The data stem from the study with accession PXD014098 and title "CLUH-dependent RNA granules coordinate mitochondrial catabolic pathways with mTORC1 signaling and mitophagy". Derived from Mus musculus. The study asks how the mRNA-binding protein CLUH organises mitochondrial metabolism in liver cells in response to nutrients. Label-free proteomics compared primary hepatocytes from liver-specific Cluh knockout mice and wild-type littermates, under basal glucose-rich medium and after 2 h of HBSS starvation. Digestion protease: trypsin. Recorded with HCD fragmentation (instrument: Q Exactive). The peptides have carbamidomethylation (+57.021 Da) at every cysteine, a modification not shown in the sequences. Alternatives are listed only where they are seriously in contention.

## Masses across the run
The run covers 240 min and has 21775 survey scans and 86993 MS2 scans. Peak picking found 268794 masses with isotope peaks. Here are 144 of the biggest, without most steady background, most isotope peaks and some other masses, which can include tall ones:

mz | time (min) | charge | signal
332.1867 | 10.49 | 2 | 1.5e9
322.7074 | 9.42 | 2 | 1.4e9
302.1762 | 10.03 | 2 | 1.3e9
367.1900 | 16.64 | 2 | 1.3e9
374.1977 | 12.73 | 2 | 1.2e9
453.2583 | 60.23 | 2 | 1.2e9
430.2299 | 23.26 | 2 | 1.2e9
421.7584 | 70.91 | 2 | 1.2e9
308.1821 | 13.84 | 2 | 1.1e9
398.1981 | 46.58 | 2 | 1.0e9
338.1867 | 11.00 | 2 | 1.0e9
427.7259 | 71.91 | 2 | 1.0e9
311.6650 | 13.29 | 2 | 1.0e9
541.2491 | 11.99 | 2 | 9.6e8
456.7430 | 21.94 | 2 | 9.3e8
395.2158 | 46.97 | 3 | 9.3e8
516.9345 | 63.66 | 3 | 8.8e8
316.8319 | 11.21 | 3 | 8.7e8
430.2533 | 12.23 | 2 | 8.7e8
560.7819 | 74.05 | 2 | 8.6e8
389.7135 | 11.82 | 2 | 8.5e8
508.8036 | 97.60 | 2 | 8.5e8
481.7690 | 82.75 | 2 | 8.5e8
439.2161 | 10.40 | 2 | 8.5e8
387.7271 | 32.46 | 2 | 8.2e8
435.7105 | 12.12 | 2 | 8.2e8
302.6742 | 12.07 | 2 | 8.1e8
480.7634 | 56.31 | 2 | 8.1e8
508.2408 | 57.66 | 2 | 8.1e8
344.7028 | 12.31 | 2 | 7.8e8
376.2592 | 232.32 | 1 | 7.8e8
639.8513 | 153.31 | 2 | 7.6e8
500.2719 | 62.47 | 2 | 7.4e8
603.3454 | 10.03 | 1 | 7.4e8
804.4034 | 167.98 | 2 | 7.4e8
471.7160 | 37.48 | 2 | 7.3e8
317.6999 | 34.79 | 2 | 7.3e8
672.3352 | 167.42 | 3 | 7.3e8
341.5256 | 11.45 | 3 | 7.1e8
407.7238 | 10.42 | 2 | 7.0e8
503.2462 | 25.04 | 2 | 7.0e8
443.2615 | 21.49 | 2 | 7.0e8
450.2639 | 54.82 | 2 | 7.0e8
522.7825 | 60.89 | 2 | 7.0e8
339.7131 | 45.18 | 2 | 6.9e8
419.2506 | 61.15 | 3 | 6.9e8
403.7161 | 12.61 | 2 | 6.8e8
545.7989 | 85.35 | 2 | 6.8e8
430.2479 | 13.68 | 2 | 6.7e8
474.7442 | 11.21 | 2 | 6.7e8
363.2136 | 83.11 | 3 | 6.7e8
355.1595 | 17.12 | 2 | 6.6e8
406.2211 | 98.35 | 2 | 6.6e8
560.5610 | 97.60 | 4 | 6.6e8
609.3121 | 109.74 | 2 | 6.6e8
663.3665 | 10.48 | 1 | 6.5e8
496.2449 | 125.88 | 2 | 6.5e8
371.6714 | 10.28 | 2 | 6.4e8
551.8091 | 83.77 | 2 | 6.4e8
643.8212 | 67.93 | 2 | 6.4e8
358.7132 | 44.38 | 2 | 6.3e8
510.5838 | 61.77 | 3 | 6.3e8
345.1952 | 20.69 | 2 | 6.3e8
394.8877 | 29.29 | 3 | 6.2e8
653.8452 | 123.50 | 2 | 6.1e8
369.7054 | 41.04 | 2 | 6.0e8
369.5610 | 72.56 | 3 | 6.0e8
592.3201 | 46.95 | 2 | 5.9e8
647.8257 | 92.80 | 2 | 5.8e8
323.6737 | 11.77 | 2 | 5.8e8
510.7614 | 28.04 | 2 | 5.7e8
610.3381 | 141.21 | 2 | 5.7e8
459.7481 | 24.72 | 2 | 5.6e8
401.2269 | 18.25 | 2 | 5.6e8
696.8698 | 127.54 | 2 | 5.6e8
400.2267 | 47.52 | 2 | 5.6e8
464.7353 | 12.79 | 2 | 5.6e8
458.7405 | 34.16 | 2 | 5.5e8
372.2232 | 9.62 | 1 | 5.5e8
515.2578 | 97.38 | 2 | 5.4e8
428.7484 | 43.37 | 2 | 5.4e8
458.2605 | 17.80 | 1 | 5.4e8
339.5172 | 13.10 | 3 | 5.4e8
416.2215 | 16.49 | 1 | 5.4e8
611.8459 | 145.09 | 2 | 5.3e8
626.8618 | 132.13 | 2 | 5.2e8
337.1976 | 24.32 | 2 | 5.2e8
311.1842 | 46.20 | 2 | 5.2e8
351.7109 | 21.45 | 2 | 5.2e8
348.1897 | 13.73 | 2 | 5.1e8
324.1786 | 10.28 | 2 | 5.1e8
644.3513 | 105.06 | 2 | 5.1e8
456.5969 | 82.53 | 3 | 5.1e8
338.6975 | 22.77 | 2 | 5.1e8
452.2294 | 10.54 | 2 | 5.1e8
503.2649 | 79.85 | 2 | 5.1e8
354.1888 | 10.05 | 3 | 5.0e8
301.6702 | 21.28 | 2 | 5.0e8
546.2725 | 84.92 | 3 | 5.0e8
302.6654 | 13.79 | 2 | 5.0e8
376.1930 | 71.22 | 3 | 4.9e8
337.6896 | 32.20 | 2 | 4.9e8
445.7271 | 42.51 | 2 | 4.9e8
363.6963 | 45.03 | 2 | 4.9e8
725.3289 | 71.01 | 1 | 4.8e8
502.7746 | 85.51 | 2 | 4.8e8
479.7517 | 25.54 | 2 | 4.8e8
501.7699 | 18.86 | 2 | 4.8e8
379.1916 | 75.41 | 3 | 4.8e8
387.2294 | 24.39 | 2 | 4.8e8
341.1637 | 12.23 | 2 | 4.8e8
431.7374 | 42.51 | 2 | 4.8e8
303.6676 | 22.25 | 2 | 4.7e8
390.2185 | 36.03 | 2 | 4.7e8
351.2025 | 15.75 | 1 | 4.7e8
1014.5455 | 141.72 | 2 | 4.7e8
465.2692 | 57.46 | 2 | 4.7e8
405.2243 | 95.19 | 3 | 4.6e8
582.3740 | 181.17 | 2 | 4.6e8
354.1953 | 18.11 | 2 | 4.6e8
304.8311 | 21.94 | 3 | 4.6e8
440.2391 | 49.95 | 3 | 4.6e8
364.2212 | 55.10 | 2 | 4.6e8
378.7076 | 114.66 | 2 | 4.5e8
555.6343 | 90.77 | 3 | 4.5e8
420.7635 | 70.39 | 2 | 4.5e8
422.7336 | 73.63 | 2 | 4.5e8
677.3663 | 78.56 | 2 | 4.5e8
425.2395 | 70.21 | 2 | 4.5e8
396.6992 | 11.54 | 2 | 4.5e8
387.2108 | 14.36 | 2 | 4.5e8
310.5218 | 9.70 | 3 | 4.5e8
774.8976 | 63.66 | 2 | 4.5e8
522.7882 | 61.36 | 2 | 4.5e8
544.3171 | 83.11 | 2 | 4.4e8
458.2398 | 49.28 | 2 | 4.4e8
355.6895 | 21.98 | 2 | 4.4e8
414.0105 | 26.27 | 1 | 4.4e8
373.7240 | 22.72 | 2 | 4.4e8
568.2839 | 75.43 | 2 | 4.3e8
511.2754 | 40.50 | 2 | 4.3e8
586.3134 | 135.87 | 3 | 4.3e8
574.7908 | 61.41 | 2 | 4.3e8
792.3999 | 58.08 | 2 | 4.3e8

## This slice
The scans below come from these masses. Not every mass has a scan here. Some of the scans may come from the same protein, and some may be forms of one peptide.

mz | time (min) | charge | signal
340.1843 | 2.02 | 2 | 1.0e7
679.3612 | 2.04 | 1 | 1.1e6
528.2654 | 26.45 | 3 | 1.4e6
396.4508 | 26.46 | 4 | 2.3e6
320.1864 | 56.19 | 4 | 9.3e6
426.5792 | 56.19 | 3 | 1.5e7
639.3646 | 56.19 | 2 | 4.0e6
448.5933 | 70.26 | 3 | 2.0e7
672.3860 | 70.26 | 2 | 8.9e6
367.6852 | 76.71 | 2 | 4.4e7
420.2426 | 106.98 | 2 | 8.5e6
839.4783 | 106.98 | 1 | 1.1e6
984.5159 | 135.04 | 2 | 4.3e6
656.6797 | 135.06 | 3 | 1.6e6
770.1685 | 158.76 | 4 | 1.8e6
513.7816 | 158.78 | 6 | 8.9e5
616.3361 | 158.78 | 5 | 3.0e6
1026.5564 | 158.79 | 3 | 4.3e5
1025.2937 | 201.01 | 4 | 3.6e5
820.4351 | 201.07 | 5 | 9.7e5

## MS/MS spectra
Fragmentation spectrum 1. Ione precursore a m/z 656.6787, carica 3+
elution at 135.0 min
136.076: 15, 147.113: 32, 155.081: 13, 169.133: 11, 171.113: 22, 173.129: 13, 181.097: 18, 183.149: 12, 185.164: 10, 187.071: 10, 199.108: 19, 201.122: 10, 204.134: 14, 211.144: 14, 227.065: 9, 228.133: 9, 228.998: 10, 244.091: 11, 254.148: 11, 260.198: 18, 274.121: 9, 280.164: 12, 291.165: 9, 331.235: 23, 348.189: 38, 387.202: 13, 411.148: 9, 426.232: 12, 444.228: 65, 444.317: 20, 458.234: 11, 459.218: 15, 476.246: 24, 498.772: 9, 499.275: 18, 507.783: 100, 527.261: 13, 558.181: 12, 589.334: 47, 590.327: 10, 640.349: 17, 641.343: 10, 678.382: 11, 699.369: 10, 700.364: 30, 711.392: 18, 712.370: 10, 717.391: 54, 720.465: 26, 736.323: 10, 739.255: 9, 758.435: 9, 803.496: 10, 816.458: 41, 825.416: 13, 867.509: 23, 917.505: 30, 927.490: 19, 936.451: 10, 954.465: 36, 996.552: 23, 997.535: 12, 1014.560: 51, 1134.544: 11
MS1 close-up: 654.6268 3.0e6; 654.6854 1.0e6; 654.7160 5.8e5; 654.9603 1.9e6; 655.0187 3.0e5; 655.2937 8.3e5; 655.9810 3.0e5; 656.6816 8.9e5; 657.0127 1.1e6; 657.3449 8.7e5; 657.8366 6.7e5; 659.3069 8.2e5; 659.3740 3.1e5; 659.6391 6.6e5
First choice: GPVCLLAGGEPTVQLQGSGK (confidence 99%)
From: Glycerate kinase (Glyctk, Q8QZY2)
Identified fragments: 507.783 is y10++; 717.391 is y7+; 1014.560 is y10+; 589.334 is y6+; 816.458 is y8+; 348.189 is y4+; 954.465 is b10+; 147.113 is y1+; 917.505 is y9+; 700.364 is y7-NH3+; 476.246 is y5+; 996.552 is y10-H2O+; 171.113 is internal PT-CO; 199.108 is internal PT; 499.275 is y10-NH3++; 711.392 is b7+; 181.097 is internal PT-H2O; 640.349 is b6+; 459.218 is y5-NH3+; 204.134 is y2+; 173.129 is internal TV-CO; 155.081 is b2+; 825.416 is b9+; 527.261 is b5+; 426.232 is internal PTVQ; 997.535 is y10-NH3+; 244.091 is internal GGE; 254.148 is b3+; 458.234 is y5-H2O+; 187.071 is internal GE; 201.122 is internal TV; 699.369 is y7-H2O+; 712.370 is y15-H2O++; 936.451 is b10-H2O+; 274.121 is internal CL; 228.133 is internal VQ; 498.772 is y10-H2O++; 291.165 is y3+

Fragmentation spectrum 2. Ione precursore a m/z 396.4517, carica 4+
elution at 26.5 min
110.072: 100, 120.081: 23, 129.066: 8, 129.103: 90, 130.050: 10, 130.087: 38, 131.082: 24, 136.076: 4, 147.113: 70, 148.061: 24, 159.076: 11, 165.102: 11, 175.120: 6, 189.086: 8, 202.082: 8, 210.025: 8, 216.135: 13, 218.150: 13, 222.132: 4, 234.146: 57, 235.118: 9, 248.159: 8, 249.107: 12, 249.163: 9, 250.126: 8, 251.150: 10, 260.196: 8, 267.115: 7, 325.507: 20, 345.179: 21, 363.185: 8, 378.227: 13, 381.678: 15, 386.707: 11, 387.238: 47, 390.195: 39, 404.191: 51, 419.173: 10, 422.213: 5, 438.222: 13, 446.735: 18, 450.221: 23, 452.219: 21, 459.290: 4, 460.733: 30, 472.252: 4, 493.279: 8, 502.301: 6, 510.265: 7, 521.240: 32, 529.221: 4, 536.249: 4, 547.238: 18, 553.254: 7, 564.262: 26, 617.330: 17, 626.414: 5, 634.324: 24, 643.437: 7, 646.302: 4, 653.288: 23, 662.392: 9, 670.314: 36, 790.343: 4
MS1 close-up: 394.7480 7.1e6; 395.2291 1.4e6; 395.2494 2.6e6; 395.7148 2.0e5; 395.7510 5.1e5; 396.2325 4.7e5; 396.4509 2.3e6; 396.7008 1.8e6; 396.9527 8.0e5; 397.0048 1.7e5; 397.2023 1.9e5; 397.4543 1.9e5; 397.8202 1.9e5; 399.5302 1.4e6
First choice: KFCPHHLVNSESK (confidence 99%)
From: DDB1- and CUL4-associated factor 8 (Dcaf8, Q8N7N5)
Identified fragments: 110.072 is H immonium; 129.103 is y1-H2O+; 147.113 is y1+; 234.146 is y2+; 404.191 is b6++; 130.087 is y1-NH3+; 670.314 is b5+; 460.733 is b7++; 564.262 is y5+; 120.081 is F immonium; 450.221 is y4+; 653.288 is b5-NH3+; 345.179 is y3-H2O+; 452.219 is b7-NH3++; 547.238 is y5-NH3+; 216.135 is y2-H2O+; 251.150 is internal HL; 419.173 is b3-NH3+; 235.118 is internal PH; 363.185 is y3+; 202.082 is internal NS; 510.265 is b8++; 790.343 is b6-NH3+; 646.302 is y6-NH3+

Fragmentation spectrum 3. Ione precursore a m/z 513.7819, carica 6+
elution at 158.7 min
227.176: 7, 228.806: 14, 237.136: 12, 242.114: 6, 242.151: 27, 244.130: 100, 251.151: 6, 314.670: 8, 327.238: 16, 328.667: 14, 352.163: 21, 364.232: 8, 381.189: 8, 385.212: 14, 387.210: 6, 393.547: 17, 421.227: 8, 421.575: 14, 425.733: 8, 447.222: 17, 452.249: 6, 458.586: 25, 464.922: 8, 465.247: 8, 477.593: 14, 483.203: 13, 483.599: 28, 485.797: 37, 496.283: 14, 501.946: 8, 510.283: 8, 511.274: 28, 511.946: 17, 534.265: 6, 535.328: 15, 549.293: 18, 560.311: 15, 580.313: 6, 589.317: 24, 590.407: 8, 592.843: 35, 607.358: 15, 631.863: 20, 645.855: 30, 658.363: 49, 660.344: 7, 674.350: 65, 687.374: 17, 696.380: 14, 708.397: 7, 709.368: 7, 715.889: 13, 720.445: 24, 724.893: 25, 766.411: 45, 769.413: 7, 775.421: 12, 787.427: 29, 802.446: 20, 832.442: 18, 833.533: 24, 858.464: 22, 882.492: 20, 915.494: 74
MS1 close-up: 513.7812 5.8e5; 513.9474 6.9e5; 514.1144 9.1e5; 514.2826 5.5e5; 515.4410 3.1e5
First choice: FRGGTHLLHTGLTGTNVMDVHLLILHPQ (confidence 99%)
From: Glycerate kinase (Glyctk, Q8QZY2)
Identified fragments: 244.130 is y2+; 658.363 is y11++; 766.411 is b15-H2O++; 485.797 is y8++; 592.843 is y10++; 645.855 is b12++; 483.599 is b14+++; 724.893 is b14++; 720.445 is y6+; 833.533 is y7+; 589.317 is b11++; 352.163 is internal DVH; 882.492 is b8+; 832.442 is b16++; 687.374 is b13-H2O++; 607.358 is y5+; 535.328 is y9++; 385.212 is b7++; 696.380 is b13++; 328.667 is b6++; 483.203 is internal MDVH; 715.889 is b14-H2O++; 775.421 is b15++; 237.136 is internal VH; 381.189 is y3+; 510.283 is b9++; 465.247 is internal DVHL; 227.176 is internal LL; 769.413 is b7+; 580.313 is b11-H2O++; 251.151 is internal HL

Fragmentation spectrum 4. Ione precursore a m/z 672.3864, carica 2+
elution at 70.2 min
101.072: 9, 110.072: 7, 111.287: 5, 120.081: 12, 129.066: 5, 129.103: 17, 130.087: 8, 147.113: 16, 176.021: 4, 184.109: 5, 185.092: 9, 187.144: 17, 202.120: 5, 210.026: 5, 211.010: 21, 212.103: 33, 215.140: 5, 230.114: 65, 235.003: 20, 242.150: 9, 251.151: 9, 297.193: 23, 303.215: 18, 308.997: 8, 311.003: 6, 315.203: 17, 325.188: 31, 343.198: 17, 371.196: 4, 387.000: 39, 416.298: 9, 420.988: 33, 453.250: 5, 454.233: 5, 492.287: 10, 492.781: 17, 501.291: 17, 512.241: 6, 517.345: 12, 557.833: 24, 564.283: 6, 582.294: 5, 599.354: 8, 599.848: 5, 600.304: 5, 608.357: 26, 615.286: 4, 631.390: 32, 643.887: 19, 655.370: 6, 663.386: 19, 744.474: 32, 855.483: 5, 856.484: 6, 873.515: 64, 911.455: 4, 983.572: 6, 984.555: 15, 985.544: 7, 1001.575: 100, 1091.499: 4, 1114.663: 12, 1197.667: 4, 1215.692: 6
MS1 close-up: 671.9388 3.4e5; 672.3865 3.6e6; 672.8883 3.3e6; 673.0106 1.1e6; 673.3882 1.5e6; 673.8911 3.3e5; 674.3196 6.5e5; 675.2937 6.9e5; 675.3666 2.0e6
First choice: GATIQELNTIRK (confidence 99%)
From: Glycerate kinase (Glyctk, Q8QZY2)
Identified fragments: 1001.575 is y8+; 230.114 is b3+; 873.515 is y7+; 212.103 is b3-H2O+; 744.474 is y6+; 631.390 is y5+; 325.188 is b4-H2O+; 608.357 is y10++; 557.833 is y9++; 663.386 is parent-H2O++; 303.215 is y2+; 343.198 is b4+; 129.103 is y1-H2O+; 492.781 is y8-NH3++; 187.144 is internal TI-CO; 501.291 is y8++; 315.203 is a4+; 147.113 is y1+; 984.555 is y8-NH3+; 1114.663 is y9+; 517.345 is y4+; 492.287 is y8-H2O++; 101.072 is a2+; 242.150 is internal IQ; 416.298 is y3+; 130.087 is y1-NH3+; 599.354 is y10-H2O++; 983.572 is y8-H2O+; 856.484 is y7-NH3+; 129.066 is b2+; 215.140 is internal TI; 600.304 is b6+; 582.294 is b6-H2O+; 453.250 is b5-H2O+; 599.848 is y10-NH3++; 202.120 is a3+; 454.233 is b5-NH3+; 911.455 is b9-NH3+; 371.196 is internal IQE; 1197.667 is b11+

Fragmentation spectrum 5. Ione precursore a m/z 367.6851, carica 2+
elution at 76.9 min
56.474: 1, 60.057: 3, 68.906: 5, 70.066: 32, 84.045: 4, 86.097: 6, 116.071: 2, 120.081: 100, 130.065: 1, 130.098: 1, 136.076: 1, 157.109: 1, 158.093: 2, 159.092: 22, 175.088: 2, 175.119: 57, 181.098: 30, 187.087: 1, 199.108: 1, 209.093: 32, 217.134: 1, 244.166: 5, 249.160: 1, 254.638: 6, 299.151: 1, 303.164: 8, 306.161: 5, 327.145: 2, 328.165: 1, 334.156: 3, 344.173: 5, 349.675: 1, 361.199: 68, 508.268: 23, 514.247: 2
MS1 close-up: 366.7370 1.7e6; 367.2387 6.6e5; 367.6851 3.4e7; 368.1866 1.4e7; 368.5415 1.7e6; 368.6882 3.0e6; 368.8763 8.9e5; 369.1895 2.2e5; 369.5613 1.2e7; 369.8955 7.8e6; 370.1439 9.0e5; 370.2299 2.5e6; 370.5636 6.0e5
First choice: unassigned

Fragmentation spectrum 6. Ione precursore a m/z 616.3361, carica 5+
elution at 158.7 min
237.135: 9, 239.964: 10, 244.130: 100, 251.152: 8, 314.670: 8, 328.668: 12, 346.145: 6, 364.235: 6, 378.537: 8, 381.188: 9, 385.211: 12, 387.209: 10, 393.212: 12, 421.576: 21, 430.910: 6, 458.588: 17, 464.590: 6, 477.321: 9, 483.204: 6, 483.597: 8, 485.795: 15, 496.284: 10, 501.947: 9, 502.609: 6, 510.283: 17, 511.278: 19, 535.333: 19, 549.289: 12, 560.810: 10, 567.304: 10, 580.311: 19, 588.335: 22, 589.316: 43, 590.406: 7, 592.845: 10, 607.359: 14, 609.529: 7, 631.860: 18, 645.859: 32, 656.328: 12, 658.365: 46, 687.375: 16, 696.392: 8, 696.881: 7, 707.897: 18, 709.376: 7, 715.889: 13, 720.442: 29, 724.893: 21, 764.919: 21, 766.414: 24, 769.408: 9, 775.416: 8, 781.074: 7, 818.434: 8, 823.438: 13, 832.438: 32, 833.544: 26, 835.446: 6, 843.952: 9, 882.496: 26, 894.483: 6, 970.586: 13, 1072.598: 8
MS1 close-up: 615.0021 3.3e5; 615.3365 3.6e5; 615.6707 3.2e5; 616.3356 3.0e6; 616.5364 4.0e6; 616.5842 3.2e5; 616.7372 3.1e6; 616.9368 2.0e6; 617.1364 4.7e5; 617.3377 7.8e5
Same neutral mass as scan 3, at another charge and at about the same time. Recurring here: that scan's y2+, y3+, y5+, y6+, y8++, y9++, y10++ and y11++.
First choice: FRGGTHLLHTGLTGTNVMDVHLLILHPQ (confidence 99%)
From: Glycerate kinase (Glyctk, Q8QZY2)
Identified fragments: 244.130 is y2+; 658.365 is y11++; 589.316 is b11++; 832.438 is b16++; 645.859 is b12++; 720.442 is y6+; 882.496 is b8+; 766.414 is b15-H2O++; 764.919 is y13++; 724.893 is b14++; 535.333 is y9++; 580.311 is b11-H2O++; 707.897 is y12++; 510.283 is b9++; 687.375 is b13-H2O++; 485.795 is y8++; 607.359 is y5+; 823.438 is b16-H2O++; 970.586 is y8+; 715.889 is b14-H2O++; 385.211 is b7++; 328.668 is b6++; 656.328 is b6+; 393.212 is b11+++; 560.810 is b10++; 592.845 is y10++; 843.952 is y15++; 381.188 is y3+; 769.408 is b7+; 477.321 is internal HLLI; 237.135 is internal VH; 483.597 is b14+++; 775.416 is b15++; 251.152 is internal HL; 346.145 is internal VMD; 835.446 is y15-NH3++; 364.235 is internal HLL; 430.910 is b12+++; 483.204 is internal MDVH; 464.590 is b13+++; 894.483 is y16++

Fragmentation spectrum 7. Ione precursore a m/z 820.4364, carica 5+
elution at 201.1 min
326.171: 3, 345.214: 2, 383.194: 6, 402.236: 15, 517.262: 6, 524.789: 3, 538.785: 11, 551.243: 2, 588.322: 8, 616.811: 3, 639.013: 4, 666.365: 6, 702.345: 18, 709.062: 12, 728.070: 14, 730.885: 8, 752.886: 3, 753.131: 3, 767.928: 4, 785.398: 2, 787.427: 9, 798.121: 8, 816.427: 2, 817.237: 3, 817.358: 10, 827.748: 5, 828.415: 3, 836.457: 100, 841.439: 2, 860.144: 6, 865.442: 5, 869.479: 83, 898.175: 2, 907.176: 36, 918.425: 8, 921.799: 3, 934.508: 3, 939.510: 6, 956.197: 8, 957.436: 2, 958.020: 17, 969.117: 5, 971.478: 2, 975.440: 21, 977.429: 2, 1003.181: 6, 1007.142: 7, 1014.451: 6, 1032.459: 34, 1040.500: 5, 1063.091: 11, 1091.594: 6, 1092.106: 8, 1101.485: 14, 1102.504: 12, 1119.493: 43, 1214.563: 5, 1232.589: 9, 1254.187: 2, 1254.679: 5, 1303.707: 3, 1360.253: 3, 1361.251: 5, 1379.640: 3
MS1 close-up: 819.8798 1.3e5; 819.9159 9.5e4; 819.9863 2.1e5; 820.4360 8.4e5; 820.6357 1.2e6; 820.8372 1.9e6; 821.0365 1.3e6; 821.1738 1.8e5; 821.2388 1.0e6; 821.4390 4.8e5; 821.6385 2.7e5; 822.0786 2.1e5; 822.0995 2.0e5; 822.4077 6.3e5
First choice: GGRNQELALHVGVELGRQPLGPIDVLFLSGGTDGQDGPTK (confidence 99%)
From: Glycerate kinase (Glyctk, Q8QZY2)
Identified fragments: 836.457 is b24+++; 869.479 is b25+++; 1119.493 is y12+; 907.176 is b26+++; 1032.459 is y11+; 975.440 is y10+; 702.345 is y7+; 958.020 is b18++; 402.236 is y4+; 728.070 is b21+++; 1101.485 is y12-H2O+; 709.062 is b20+++; 538.785 is b10++; 1063.091 is b20++; 1232.589 is y13+; 787.427 is b15++; 588.322 is b11++; 798.121 is b23+++; 956.197 is b27+++; 730.885 is b14++; 918.425 is y9+; 1014.451 is y11-H2O+; 517.262 is y5+; 666.365 is b13++; 383.194 is internal GPID; 1091.594 is b21++; 939.510 is b9+; 1254.679 is b24++ 13C; 1214.563 is y13-H2O+; 639.013 is b18+++; 1303.707 is b25++; 326.171 is internal PID; 1379.640 is y14+; 1360.253 is b26++; 1254.187 is b24++; 551.243 is y12-H2O++; 345.214 is y3+; 957.436 is y10-H2O+

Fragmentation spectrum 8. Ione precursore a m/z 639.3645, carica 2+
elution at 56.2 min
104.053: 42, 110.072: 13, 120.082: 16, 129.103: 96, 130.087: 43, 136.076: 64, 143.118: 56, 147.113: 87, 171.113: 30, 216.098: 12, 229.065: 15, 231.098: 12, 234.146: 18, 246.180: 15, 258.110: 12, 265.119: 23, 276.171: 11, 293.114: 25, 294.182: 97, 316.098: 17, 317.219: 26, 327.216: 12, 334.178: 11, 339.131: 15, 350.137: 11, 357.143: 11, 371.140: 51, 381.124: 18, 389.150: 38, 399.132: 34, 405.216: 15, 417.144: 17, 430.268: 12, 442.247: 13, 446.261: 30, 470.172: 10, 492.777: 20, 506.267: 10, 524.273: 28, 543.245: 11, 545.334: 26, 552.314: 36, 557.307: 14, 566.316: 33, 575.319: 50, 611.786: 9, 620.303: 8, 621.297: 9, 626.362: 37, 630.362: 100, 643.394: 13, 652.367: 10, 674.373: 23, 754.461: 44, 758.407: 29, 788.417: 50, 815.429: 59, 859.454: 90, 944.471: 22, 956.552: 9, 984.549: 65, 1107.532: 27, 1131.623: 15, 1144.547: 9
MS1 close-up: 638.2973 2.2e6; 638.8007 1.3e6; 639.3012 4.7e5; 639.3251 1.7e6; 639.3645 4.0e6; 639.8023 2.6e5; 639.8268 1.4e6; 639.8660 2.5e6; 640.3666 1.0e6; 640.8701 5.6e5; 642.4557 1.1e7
First choice: AVRDALKTEFK (confidence 99%)
From: ATP synthase F(1) complex subunit epsilon, mitochondrial (Atp5f1e, P56382)
Identified fragments: 630.362 is parent-H2O++; 294.182 is y2+; 129.103 is y1-H2O+; 147.113 is y1+; 984.549 is b9+; 143.118 is a2+; 754.461 is b7+; 130.087 is y1-NH3+; 626.362 is b6+; 566.316 is b10++; 171.113 is b2+; 524.273 is y4+; 492.777 is b9++; 120.082 is F immonium; 1131.623 is b10+; 405.216 is y3-H2O+; 557.307 is b10-H2O++; 442.247 is b4+; 327.216 is b3+; 276.171 is y2-H2O+; 652.367 is y5+; 506.267 is y4-H2O+; 956.552 is a9+

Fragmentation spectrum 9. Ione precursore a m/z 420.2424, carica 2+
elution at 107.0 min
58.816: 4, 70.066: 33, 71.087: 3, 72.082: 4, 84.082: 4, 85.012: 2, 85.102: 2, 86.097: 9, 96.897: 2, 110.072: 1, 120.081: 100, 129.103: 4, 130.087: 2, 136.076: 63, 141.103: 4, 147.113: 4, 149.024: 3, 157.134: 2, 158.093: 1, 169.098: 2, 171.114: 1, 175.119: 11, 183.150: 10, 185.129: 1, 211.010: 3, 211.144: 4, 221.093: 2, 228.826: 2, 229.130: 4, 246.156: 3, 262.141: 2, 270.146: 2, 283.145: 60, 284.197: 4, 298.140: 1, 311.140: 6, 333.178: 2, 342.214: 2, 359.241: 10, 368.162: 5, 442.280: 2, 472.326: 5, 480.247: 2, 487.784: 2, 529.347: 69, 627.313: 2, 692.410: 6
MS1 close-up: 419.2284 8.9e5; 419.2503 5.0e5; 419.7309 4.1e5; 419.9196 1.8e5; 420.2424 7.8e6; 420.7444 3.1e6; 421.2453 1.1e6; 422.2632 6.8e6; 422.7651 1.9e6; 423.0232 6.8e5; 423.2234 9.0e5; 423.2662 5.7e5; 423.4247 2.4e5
First choice: FYGLLAR (confidence 99%)
From: Glycerate kinase (Glyctk, Q8QZY2)
Identified fragments: 120.081 is F immonium; 529.347 is y5+; 136.076 is Y immonium; 283.145 is a2+; 175.119 is y1+; 359.241 is y3+; 86.097 is L/I immonium; 311.140 is b2+; 692.410 is y6+; 472.326 is y4+; 368.162 is b3+; 284.197 is internal GLL; 229.130 is y2-NH3+; 246.156 is y2+; 342.214 is y3-NH3+; 221.093 is internal YG; 157.134 is internal LA-CO; 158.093 is y1-NH3+; 171.114 is internal GL; 185.129 is internal LA

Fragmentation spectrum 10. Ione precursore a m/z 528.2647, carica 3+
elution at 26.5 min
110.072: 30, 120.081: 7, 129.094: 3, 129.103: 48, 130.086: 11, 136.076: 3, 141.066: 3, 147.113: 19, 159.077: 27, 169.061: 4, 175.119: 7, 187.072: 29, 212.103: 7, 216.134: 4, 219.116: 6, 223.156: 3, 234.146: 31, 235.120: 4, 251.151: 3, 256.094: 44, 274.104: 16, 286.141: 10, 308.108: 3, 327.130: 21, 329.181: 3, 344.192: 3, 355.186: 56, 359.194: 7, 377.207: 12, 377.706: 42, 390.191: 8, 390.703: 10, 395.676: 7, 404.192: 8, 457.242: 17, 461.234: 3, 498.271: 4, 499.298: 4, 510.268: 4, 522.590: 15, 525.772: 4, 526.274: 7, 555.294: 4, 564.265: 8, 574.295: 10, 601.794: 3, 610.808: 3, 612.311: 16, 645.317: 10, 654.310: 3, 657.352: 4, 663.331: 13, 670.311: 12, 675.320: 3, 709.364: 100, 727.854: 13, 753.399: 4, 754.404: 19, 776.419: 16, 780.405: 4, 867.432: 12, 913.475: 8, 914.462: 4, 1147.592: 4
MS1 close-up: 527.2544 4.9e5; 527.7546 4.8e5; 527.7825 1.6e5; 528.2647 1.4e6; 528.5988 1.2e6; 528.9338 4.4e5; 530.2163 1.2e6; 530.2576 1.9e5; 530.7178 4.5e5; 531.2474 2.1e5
The same neutral mass as scan 2, at another charge and at about the same time. Recurring here: scan 2's b5+, b6++, b8++, y1+, y2+ and y5+.
First choice: KFCPHHLVNSESK (confidence 99%)
From: DDB1- and CUL4-associated factor 8 (Dcaf8, Q8N7N5)
Identified fragments: 129.103 is y1-H2O+; 234.146 is y2+; 110.072 is H immonium; 147.113 is y1+; 457.242 is y8++; 776.419 is y7+; 522.590 is parent-NH3+++; 727.854 is y12++; 663.331 is y6+; 670.311 is b5+; 130.086 is y1-NH3+; 574.295 is y10++; 645.317 is y6-H2O+; 564.265 is y5+; 913.475 is y8+; 404.192 is b6++; 395.676 is b6-NH3++; 120.081 is F immonium; 510.268 is b8++; 525.772 is y9++; 1147.592 is y10+; 216.134 is y2-H2O+; 654.310 is y11++; 675.320 is b11++; 601.794 is b10-H2O++; 610.808 is b10++
Another precursor seems to contribute: DASAPGGPPER, 2+, precursor 527.25. Ions: 175.119 is y1+; 187.072 is b2+; 274.104 is b3+; 498.271 is y4+; 555.294 is y5+; 612.311 is y6+; 709.364 is y7+; 780.405 is y8+; 867.432 is y9+

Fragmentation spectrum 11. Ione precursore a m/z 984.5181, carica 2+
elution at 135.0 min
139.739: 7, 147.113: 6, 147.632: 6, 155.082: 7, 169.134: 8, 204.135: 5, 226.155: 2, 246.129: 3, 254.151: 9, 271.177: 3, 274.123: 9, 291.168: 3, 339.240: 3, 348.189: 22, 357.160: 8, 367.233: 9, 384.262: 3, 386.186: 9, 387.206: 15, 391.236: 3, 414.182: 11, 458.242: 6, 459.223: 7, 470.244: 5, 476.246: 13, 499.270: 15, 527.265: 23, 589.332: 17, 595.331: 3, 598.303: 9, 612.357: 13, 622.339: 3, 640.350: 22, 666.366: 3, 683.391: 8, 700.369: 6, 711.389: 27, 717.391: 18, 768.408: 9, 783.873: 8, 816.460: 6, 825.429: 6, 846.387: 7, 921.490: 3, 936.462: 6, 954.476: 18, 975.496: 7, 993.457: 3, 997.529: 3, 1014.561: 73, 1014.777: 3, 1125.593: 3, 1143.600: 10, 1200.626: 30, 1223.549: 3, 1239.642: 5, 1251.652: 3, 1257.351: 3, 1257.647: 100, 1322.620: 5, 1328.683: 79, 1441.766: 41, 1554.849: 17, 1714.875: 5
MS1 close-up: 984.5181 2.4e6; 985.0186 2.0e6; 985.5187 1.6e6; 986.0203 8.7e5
Same neutral mass as scan 1, at another charge and at about the same time. The peaks in common include that scan's y2+, y3+, y4+, y5+, y6+, y7+, y8+ and y10+.
First choice: GPVCLLAGGEPTVQLQGSGK (confidence 99%)
From: Glycerate kinase (Glyctk, Q8QZY2)
Identified fragments: 1257.647 is y13+; 1328.683 is y14+; 1014.561 is y10+; 1441.766 is y15+; 1200.626 is y12+; 711.389 is b7+; 527.265 is b5+; 348.189 is y4+; 640.350 is b6+; 717.391 is y7+; 954.476 is b10+; 1554.849 is y16+; 589.332 is y6+; 387.206 is internal CLL; 499.270 is y10-NH3++; 476.246 is y5+; 612.357 is a6+; 414.182 is b4+; 1143.600 is y11+; 254.151 is b3+; 274.123 is internal CL; 386.186 is a4+; 768.408 is b8+; 683.391 is a7+; 357.160 is internal PVC; 155.082 is b2+; 459.223 is y5-NH3+; 458.242 is y5-H2O+; 936.462 is b10-H2O+; 816.460 is y8+; 147.113 is y1+; 700.369 is y7-NH3+; 825.429 is b9+; 470.244 is internal PVCL; 1239.642 is y13-H2O+; 204.135 is y2+; 1714.875 is y17+; 246.129 is internal CL-CO; 997.529 is y10-NH3+; 1125.593 is y11-H2O+; 622.339 is b6-H2O+; 1251.652 is b13+; 291.168 is y3+; 226.155 is a3+

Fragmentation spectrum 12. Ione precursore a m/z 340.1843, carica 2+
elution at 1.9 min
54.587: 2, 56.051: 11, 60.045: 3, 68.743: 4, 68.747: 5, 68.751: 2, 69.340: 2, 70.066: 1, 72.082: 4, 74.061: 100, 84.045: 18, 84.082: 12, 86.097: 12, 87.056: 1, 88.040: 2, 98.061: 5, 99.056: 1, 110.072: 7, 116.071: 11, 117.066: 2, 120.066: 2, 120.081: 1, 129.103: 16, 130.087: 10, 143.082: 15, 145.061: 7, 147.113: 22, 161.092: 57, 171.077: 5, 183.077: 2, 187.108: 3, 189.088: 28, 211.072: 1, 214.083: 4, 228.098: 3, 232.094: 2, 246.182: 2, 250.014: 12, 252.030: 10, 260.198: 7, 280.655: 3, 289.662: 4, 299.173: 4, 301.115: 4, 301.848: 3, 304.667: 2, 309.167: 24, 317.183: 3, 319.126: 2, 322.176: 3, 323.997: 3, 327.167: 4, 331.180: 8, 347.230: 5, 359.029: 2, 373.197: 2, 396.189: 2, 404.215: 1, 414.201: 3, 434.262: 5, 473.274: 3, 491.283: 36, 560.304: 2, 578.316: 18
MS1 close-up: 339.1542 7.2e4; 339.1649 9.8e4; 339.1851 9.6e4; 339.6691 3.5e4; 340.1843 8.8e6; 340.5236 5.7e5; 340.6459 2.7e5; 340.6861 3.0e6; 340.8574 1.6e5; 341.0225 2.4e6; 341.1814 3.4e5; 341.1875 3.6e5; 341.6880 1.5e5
First choice: TSGSSIK (confidence 99%)
From: ATP synthase F(1) complex subunit epsilon, mitochondrial (Atp5f1e, P56382)
Identified fragments: 74.061 is a1+; 161.092 is a2+; 491.283 is y5+; 189.088 is b2+; 147.113 is y1+; 578.316 is y6+; 129.103 is y1-H2O+; 84.082 is K-NH3 immonium; 86.097 is L/I immonium; 130.087 is y1-NH3+; 331.180 is parent-H2O++; 260.198 is y2+; 145.061 is internal SG; 434.262 is y4+; 347.230 is y3+; 171.077 is b2-H2O+; 214.083 is internal SGS-H2O; 289.662 is y6++; 228.098 is b3-H2O+; 60.045 is S immonium; 280.655 is y6-H2O++; 473.274 is y5-H2O+; 232.094 is internal SGS; 117.066 is internal SG-CO; 560.304 is y6-H2O+; 319.126 is internal SGSS

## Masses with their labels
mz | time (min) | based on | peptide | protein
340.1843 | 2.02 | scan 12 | TSGSSIK | Atp5f1e
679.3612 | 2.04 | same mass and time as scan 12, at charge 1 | TSGSSIK | Atp5f1e
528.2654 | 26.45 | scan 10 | KFCPHHLVNSESK | Dcaf8
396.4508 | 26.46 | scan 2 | KFCPHHLVNSESK | Dcaf8
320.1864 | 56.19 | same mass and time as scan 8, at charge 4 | AVRDALKTEFK | Atp5f1e
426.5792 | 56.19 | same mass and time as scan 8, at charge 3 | AVRDALKTEFK | Atp5f1e
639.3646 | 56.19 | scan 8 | AVRDALKTEFK | Atp5f1e
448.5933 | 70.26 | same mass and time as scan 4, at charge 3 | GATIQELNTIRK | Glyctk
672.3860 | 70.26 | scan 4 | GATIQELNTIRK | Glyctk
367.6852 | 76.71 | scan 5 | unlabelled | -
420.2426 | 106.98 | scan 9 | FYGLLAR | Glyctk
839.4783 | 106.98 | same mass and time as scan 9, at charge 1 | FYGLLAR | Glyctk
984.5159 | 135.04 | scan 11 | GPVCLLAGGEPTVQLQGSGK | Glyctk
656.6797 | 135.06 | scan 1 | GPVCLLAGGEPTVQLQGSGK | Glyctk
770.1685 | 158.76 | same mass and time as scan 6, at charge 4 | FRGGTHLLHTGLTGTNVMDVHLLILHPQ | Glyctk
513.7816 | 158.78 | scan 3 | FRGGTHLLHTGLTGTNVMDVHLLILHPQ | Glyctk
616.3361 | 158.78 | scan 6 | FRGGTHLLHTGLTGTNVMDVHLLILHPQ | Glyctk
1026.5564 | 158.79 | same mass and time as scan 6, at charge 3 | FRGGTHLLHTGLTGTNVMDVHLLILHPQ | Glyctk
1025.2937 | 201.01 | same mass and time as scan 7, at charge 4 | GGRNQELALHVGVELGRQPLGPIDVLFLSGGTDGQDGPTK | Glyctk
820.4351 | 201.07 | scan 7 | GGRNQELALHVGVELGRQPLGPIDVLFLSGGTDGQDGPTK | Glyctk

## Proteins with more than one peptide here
- Scans 1, 3, 4, 6, 7, 9 and 11: 5 peptides of Glycerate kinase (Glyctk, Q8QZY2). These scans cover residues 206-217, 347-353, 400-459 and 496-523 of its 523 residues.
- Scans 8 and 12: 2 peptides of ATP synthase F(1) complex subunit epsilon, mitochondrial (Atp5f1e, P56382). These scans cover residues 22-32 and 38-44 of its 52 residues.